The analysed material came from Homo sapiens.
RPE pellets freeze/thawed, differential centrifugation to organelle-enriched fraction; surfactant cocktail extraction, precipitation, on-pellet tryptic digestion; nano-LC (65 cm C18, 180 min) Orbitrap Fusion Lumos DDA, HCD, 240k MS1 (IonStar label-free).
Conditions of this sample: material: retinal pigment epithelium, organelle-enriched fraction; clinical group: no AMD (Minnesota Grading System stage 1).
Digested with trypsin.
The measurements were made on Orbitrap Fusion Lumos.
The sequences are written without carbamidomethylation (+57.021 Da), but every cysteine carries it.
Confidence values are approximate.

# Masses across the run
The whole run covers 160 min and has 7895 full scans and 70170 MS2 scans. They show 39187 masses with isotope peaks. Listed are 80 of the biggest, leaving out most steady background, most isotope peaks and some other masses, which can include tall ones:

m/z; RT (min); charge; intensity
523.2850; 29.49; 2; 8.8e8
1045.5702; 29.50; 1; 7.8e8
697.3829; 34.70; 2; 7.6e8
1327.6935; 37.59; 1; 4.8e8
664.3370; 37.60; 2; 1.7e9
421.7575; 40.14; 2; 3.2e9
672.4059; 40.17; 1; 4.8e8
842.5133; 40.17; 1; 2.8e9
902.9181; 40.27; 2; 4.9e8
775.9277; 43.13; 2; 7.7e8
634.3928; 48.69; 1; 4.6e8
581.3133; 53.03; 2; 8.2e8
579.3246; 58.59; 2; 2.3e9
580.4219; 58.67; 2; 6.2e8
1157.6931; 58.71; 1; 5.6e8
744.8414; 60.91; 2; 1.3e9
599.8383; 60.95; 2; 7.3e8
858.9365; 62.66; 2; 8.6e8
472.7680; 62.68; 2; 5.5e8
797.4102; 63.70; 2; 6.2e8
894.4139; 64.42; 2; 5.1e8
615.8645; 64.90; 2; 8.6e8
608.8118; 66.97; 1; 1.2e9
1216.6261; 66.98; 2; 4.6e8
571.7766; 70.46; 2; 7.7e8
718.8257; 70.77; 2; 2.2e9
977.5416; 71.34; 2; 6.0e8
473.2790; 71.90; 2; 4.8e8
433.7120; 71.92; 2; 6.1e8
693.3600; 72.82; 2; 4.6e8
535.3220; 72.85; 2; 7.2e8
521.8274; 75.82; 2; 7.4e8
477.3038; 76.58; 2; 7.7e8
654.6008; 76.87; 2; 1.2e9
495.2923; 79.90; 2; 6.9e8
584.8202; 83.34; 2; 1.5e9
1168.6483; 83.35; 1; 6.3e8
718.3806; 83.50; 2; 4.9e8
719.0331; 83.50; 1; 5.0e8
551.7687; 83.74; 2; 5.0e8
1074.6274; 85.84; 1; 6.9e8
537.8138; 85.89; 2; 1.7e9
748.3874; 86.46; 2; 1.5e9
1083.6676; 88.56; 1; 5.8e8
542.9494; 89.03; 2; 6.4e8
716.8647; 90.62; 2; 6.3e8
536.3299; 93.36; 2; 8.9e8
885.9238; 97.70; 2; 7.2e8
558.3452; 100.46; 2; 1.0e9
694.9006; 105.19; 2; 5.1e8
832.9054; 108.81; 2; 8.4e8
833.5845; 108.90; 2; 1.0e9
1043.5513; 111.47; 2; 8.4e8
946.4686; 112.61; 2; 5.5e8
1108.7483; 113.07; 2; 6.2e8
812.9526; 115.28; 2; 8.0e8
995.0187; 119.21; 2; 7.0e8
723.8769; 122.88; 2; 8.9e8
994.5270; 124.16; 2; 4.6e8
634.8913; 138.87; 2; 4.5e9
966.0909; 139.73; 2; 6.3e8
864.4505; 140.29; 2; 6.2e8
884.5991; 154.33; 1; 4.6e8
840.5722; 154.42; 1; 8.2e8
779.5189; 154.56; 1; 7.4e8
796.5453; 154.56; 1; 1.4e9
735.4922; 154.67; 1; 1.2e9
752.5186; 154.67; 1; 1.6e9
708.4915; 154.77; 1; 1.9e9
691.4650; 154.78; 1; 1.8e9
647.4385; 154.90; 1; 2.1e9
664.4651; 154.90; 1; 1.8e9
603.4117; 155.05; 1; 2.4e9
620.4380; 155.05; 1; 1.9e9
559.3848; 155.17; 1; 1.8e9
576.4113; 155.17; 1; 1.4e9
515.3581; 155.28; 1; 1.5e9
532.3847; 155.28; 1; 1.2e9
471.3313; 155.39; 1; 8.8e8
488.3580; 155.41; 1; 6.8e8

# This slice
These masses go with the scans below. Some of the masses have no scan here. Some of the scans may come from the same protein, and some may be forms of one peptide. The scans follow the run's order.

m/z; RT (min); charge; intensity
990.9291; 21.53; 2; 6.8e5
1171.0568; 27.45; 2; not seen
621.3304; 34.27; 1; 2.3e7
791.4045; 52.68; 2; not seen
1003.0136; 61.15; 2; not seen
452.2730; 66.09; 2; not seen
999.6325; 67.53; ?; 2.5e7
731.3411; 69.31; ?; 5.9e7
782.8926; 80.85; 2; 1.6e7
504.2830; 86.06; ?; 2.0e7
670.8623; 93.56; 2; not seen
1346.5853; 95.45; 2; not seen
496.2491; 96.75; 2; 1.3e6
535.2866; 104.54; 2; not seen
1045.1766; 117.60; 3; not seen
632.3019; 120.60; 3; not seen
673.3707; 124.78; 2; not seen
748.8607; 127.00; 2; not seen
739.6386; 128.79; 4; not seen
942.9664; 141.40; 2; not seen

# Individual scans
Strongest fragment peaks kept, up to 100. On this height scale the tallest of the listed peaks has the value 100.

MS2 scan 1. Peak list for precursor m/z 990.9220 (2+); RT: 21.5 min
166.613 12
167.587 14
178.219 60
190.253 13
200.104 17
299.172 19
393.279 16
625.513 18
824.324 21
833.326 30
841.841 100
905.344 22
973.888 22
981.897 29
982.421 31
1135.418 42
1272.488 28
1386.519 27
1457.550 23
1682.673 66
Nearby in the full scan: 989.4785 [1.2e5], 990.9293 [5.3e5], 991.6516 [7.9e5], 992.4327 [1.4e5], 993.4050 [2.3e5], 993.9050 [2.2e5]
Fragment annotation: 905.344 [y7], 1135.418 [y9], 1272.488 [y10], 1386.519 [y11], 1457.550 [y12], 1682.673 [y14], 841.841 [y14++], 200.104 [b2], 299.172 [b3], 833.326 [y14-NH3++], 982.421 [parent-NH3++]
Likeliest peptide: QAVPQANHTESCHECGR (strong)
Source protein: Pleckstrin homology domain-containing family A member 7 (PLEKHA7, Q6IQ23)

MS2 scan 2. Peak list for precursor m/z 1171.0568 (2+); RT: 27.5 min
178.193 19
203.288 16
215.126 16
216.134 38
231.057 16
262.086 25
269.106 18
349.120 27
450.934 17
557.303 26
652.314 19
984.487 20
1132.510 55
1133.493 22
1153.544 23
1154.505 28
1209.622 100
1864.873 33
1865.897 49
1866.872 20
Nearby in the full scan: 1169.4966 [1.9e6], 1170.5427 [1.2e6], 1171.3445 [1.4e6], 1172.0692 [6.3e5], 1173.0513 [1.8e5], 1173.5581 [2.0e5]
Fragment annotation: 557.303 [y5], 1209.622 [y11], 1864.873 [y17], 262.086 [b2], 349.120 [b3], 1132.510 [b10], 216.134 [internal SK]
Likeliest peptide: TCSKPSENEVPQQAIDSHSVK (strong)
Source protein: Transforming acidic coiled-coil-containing protein 1 (TACC1, O75410)

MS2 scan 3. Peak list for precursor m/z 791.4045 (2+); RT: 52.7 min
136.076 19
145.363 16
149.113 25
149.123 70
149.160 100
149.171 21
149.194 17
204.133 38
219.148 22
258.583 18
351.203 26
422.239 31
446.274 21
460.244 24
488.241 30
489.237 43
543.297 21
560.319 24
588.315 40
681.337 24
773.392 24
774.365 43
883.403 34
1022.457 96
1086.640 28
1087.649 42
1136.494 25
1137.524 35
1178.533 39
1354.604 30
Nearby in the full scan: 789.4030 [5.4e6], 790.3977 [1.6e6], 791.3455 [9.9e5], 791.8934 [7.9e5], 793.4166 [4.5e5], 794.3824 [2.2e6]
Fragment annotation: no ion series assigned
Likeliest peptide: no confident match

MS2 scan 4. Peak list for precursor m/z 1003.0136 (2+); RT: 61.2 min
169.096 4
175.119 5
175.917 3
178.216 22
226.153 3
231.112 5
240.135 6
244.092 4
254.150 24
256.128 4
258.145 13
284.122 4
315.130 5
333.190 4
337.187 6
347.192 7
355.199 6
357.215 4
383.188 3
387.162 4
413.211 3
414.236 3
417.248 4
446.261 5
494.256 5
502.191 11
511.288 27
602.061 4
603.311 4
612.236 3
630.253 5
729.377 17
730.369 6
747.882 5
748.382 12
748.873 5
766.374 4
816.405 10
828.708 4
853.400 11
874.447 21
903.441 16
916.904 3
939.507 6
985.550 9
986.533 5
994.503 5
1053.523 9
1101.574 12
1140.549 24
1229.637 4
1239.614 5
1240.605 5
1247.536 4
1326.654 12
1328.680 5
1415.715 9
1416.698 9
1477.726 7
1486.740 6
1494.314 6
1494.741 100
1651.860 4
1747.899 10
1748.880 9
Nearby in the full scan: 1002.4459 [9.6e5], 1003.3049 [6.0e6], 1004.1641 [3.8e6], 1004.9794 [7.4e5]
Fragment annotation: 175.119 [y1], 417.248 [y3], 603.311 [y5], 766.374 [y6], 853.400 [y7], 1053.523 [y9], 1140.549 [y10], 1239.614 [y11], 1326.654 [y12], 1494.741 [y14], 747.882 [y14++], 1747.899 [y17], 874.447 [y17++], 258.145 [b2], 355.199 [b3], 511.288 [b5], 730.369 [b15++], 1477.726 [y14-NH3], 240.135 [b2-H2O], 337.187 [b3-H2O], 494.256 [b5-NH3], 994.503 [parent-NH3++], 169.096 [internal PA], 254.150 [internal PGV], 256.128 [internal PAS], 284.122 [internal EPG]
Likeliest peptide: KEPGVPASVSTVSYGELER (very strong)
Source protein: Isoform 2 of Myosin-14 (MYH14, Q7Z406-2)
Likely co-fragmented peptide: EFQDAGEQVVSSPADVAEK/2 at m/z 1003.47, with 347.192 [y3], 446.261 [y4], 729.377 [y7], 816.405 [y8], 903.441 [y9], 1101.574 [y11], 1229.637 [y12], 1486.740 [y15]

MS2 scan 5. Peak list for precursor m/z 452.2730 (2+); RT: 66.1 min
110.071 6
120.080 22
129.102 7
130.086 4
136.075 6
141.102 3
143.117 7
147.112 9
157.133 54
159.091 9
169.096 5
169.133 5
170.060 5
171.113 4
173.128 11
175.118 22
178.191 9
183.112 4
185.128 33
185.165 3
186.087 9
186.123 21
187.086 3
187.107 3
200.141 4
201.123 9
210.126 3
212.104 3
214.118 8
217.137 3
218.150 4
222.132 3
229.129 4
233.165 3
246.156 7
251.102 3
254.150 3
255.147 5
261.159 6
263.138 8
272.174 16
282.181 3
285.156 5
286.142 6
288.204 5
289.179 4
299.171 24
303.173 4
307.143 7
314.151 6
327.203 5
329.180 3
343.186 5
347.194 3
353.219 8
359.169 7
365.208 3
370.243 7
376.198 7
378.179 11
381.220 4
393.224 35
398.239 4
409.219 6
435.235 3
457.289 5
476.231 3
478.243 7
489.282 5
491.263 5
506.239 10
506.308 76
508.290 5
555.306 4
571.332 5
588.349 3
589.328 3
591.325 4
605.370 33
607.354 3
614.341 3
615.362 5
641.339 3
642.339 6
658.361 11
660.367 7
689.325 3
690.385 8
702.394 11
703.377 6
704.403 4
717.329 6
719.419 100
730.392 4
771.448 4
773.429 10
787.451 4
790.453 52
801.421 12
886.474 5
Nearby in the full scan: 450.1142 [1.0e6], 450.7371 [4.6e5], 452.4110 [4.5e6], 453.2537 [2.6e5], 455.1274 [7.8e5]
Fragment annotation: 175.118 [y1], 246.156 [y2], 393.224 [y3], 506.308 [y4], 605.370 [y5], 719.419 [y6], 790.453 [y7], 185.128 [b2], 299.171 [b3], 398.239 [b4], 229.129 [y2-NH3], 376.198 [y3-NH3], 489.282 [y4-NH3], 588.349 [y5-NH3], 702.394 [y6-NH3], 773.429 [y7-NH3], 157.133 [a2], 370.243 [a4], 186.087 [internal AN], 186.123 [internal NV-CO], 214.118 [internal NV], 233.165 [internal LF-CO], 261.159 [internal LF], 285.156 [internal ANV], 327.203 [internal NVL], 120.080 [imm. F]
Likeliest peptide: LANVLFAR (very strong)
Source protein: Dehydrogenase/reductase SDR family member 13 (DHRS13, Q6UX07)
Likely co-fragmented peptide: WIGLDLSNGKPR/3 at m/z 452.58, with 457.289 [y4], 571.332 [y5], 658.361 [y6], 771.448 [y7], 886.474 [y8]

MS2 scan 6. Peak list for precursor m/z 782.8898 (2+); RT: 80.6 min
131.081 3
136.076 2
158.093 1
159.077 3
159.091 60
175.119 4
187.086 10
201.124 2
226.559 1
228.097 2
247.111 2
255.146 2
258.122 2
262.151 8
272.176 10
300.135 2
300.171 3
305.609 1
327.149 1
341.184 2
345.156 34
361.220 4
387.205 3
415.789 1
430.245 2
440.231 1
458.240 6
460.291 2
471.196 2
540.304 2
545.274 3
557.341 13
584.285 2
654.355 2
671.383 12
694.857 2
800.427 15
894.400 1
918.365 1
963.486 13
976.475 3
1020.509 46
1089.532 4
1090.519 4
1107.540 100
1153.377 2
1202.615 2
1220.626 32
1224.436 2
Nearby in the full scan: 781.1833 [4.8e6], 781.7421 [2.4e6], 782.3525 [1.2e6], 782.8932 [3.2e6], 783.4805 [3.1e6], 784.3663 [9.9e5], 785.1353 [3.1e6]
Fragment annotation: 175.119 [y1], 262.151 [y2], 361.220 [y3], 460.291 [y4], 557.341 [y5], 671.383 [y6], 800.427 [y7], 963.486 [y8], 1020.509 [y9], 1107.540 [y10], 1220.626 [y11], 159.077 [b2], 345.156 [b3], 458.240 [b4], 545.274 [b5], 894.400 [b8], 158.093 [y1-NH3], 654.355 [y6-NH3], 1089.532 [y10-H2O], 1090.519 [y10-NH3], 1202.615 [y11-H2O], 694.857 [y12-H2O++], 327.149 [b3-H2O], 440.231 [b4-H2O], 584.285 [b6-H2O], 131.081 [a2], 430.245 [a4], 201.124 [internal LS], 258.122 [internal AW], 272.176 [internal WL-CO], 300.171 [internal WL], 387.205 [internal WLS], 136.076 [imm. Y], 159.091 [imm. W]
Likeliest peptide: SAWLSGYENPVVSR (very strong)
Source protein: Prolyl 4-hydroxylase subunit alpha-1 (P4HA1, P13674)

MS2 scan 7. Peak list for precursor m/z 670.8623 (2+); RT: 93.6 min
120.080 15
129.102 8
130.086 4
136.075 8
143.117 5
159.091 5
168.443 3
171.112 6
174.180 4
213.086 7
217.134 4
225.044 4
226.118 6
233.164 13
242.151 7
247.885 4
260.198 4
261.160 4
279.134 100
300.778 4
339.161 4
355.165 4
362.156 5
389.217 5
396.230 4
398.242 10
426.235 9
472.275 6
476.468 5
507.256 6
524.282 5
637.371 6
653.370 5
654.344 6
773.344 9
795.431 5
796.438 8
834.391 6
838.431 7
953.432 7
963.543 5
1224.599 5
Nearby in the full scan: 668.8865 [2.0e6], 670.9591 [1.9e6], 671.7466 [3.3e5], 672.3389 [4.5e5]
Fragment annotation: 279.134 [y2], 242.151 [b2], 524.282 [b5], 637.371 [b6], 795.431 [b8], 963.543 [b10], 339.161 [b3-NH3], 507.256 [b5-NH3], 143.117 [internal AV-CO], 171.112 [internal AV], 226.118 [internal GPA], 136.075 [imm. Y]
Likeliest peptide: LQNPAITGPAVPY (very strong)
Source protein: E3 ubiquitin-protein ligase NEDD4-like (NEDD4L, Q96PU5)

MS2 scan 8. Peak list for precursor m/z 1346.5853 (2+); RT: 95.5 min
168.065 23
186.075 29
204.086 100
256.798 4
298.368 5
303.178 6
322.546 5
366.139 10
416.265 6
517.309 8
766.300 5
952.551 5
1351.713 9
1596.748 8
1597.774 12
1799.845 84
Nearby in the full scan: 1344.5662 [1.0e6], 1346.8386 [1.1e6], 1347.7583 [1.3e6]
Fragment annotation: 303.178 [y2], 416.265 [y3], 517.309 [y4], 766.300 [b7], 168.065 [oxonium HexNAc-2H2O], 186.075 [oxonium HexNAc-H2O], 204.086 [oxonium HexNAc], 366.139 [oxonium HexHexNAc], 1596.748 [Y0], 1799.845 [Y1]
Likeliest peptide: DMSDGFISN[+1095.3966]LTIQR (strong)
Source protein: Prolyl 4-hydroxylase subunit alpha-1 (P4HA1, P13674)

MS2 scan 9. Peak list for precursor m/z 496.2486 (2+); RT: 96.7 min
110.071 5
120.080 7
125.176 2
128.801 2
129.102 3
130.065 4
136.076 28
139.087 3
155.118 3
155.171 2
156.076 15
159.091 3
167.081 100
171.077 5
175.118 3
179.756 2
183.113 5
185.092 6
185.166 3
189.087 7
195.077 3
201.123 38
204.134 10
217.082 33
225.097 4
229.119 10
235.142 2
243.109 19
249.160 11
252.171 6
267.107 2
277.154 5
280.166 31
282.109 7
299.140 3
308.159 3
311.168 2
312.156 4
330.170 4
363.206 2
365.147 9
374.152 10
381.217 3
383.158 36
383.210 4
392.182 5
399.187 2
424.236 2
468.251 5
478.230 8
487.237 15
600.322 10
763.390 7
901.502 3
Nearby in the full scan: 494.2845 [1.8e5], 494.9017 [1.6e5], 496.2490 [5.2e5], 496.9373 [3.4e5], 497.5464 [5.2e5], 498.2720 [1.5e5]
Fragment annotation: 156.076 [y1], 243.109 [y2], 374.152 [y3], 487.237 [y4], 600.322 [y5], 763.390 [y6], 229.119 [b2], 392.182 [b3], 225.097 [y2-H2O], 201.123 [a2], 110.071 [imm. H], 136.076 [imm. Y]
Likeliest peptide: DLYILMSH (very strong)
Source protein: Retinol-binding protein 3 (RBP3, P10745)

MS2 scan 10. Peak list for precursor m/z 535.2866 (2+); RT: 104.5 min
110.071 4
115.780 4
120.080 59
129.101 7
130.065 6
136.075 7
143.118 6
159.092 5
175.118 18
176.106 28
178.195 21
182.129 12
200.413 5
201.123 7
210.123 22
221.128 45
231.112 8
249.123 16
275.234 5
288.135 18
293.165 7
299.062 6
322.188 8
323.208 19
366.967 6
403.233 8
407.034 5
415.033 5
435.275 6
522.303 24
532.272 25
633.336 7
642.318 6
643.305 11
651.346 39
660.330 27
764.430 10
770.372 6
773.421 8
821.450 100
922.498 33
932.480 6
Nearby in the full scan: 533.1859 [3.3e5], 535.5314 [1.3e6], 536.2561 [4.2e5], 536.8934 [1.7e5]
Fragment annotation: 175.118 [y1], 322.188 [y2], 435.275 [y3], 522.303 [y4], 651.346 [y5], 764.430 [y6], 821.450 [y7], 922.498 [y8], 249.123 [b2], 633.336 [y5-H2O], 231.112 [b2-H2O], 288.135 [b3-H2O], 221.128 [a2], 201.123 [internal SI], 120.080 [imm. F]
Likeliest peptide: FTGLESIFR (very strong)
Source protein: Prostaglandin reductase 3 (PTGR3, Q8N4Q0)

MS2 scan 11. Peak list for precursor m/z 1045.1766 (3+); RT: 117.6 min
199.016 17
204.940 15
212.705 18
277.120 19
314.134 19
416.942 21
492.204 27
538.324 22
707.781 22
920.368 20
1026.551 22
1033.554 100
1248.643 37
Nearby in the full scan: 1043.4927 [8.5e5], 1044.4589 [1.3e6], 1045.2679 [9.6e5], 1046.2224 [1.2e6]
Fragment annotation: 1033.554 [y9], 1248.643 [y11], 277.120 [b2], 492.204 [b4], 920.368 [b8], 538.324 [internal PVEVI]
Likeliest peptide: FETNPEDSPADQTLIVQSQPVEVIYDAK (weak)
Source protein: Intermembrane lipid transfer protein VPS13C (VPS13C, Q709C8), if the peptide is right

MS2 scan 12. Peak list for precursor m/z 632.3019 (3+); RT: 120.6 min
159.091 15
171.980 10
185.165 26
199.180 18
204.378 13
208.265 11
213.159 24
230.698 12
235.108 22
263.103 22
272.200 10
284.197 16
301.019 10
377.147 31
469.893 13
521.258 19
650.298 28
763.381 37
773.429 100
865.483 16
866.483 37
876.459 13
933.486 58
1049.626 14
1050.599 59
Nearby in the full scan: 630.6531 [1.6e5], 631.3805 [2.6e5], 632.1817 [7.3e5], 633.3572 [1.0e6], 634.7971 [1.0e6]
Fragment annotation: 521.258 [y5], 650.298 [y6], 763.381 [y7], 876.459 [y8], 933.486 [y9], 284.197 [internal LGL]
Likeliest peptide: MEEDGSTVLGLLESSAEK (strong)
Source protein: Transforming acidic coiled-coil-containing protein 1 (TACC1, O75410)

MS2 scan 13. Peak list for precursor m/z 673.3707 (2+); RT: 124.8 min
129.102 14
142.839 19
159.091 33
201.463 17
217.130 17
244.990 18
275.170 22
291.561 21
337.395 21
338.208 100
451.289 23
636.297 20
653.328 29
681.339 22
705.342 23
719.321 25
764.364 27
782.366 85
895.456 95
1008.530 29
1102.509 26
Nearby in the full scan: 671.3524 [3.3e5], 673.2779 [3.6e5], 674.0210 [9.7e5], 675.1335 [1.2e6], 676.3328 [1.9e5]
Fragment annotation: 275.170 [y2], 653.328 [y5], 782.366 [y6], 895.456 [y7], 1008.530 [y8], 338.208 [b3], 451.289 [b4], 129.102 [y1-H2O], 636.297 [y5-NH3], 764.364 [y6-H2O]
Likeliest peptide: [-17.0265]-QIILLEQSYQK (very strong)
Source protein: Intermembrane lipid transfer protein VPS13C (VPS13C, Q709C8)

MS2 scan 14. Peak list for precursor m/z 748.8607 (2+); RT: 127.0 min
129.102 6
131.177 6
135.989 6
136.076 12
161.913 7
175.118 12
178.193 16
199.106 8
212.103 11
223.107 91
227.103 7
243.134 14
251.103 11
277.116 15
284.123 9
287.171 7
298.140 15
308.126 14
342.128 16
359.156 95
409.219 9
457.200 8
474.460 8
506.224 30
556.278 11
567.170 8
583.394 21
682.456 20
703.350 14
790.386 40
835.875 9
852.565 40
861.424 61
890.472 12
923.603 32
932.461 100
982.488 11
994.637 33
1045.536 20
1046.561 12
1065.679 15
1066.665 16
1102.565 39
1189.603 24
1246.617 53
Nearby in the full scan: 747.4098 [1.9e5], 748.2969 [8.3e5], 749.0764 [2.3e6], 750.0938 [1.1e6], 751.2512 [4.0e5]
Fragment annotation: 175.118 [y1], 409.219 [y3], 556.278 [y4], 703.350 [y5], 790.386 [y6], 861.424 [y7], 932.461 [y8], 1045.536 [y9], 1102.565 [y10], 1189.603 [y11], 1246.617 [y12], 251.103 [b2], 308.126 [b3], 223.107 [a2], 136.076 [imm. Y]
Likeliest peptide: SYGSGLAASFFSFR (very strong)
Source protein: Hydroxymethylglutaryl-CoA synthase, mitochondrial (HMGCS2, P54868)

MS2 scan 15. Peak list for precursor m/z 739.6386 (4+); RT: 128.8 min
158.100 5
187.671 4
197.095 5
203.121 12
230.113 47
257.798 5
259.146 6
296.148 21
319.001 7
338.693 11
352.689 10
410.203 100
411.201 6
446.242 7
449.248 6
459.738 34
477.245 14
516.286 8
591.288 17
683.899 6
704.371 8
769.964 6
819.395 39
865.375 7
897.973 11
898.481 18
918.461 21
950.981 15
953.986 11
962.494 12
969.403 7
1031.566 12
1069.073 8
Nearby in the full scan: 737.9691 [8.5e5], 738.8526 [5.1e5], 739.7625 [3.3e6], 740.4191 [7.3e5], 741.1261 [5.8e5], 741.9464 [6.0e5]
Fragment annotation: no ion series assigned
Likeliest peptide: no confident match

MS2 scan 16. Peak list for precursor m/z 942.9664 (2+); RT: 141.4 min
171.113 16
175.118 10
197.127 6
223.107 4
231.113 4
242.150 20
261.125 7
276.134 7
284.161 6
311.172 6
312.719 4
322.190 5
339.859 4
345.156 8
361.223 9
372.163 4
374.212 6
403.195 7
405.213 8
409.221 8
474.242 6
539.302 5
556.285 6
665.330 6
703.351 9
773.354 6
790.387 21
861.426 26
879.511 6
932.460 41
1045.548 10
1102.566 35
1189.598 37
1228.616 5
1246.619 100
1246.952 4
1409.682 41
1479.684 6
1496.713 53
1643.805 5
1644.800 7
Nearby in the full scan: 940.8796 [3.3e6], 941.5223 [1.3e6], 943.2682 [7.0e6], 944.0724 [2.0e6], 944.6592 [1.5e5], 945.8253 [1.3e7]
Against scan 14, this peptide measures about 388.21 Da heavier. The peaks in common include that scan's y5, y6, y7, y8, y9, y10, y11 and y12.
Fragment annotation: 175.118 [y1], 322.190 [y2], 409.221 [y3], 556.285 [y4], 703.351 [y5], 790.387 [y6], 861.426 [y7], 932.460 [y8], 1045.548 [y9], 1102.566 [y10], 1189.598 [y11], 1246.619 [y12], 1409.682 [y13], 1496.713 [y14], 171.113 [b2], 242.150 [b3], 773.354 [y6-NH3], 1228.616 [y12-H2O], 1479.684 [y14-NH3], 276.134 [internal GAF]
Likeliest peptide: IGAFSYGSGLAASFFSFR (very strong)
Source protein: Hydroxymethylglutaryl-CoA synthase, mitochondrial (HMGCS2, P54868)

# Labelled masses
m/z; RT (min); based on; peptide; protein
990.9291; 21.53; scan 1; QAVPQANHTESCHECGR; PLEKHA7
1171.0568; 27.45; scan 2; TCSKPSENEVPQQAIDSHSVK; TACC1
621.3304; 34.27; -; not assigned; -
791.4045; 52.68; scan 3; not assigned; -
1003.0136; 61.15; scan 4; KEPGVPASVSTVSYGELER; MYH14
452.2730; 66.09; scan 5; LANVLFAR; DHRS13
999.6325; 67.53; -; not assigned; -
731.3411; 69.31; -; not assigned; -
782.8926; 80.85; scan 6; SAWLSGYENPVVSR; P4HA1
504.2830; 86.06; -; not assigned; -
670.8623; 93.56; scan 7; LQNPAITGPAVPY; NEDD4L
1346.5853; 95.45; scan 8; DMSDGFISN[+1095.3966]LTIQR; P4HA1
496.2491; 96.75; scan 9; DLYILMSH; RBP3
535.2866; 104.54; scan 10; FTGLESIFR; PTGR3
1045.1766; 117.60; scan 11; FETNPEDSPADQTLIVQSQPVEVIYDAK (uncertain); VPS13C, if the peptide is right
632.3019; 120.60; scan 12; MEEDGSTVLGLLESSAEK; TACC1
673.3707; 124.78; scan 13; [-17.0265]-QIILLEQSYQK; VPS13C
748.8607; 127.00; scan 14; SYGSGLAASFFSFR; HMGCS2
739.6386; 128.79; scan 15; not assigned; -
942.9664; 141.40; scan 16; IGAFSYGSGLAASFFSFR; HMGCS2

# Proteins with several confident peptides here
- Scans 2 and 12: 2 peptides of Transforming acidic coiled-coil-containing protein 1 (TACC1, O75410). These scans cover residues 113-133 and 563-580 of its 805 residues.
- Scans 6 and 8: 2 peptides of Prolyl 4-hydroxylase subunit alpha-1 (P4HA1, P13674). These scans cover residues 105-118 and 383-396 of its 534 residues.
- Scans 14 and 16: 2 peptides of Hydroxymethylglutaryl-CoA synthase, mitochondrial (HMGCS2, P54868). These scans cover residues 407-424 of its 508 residues.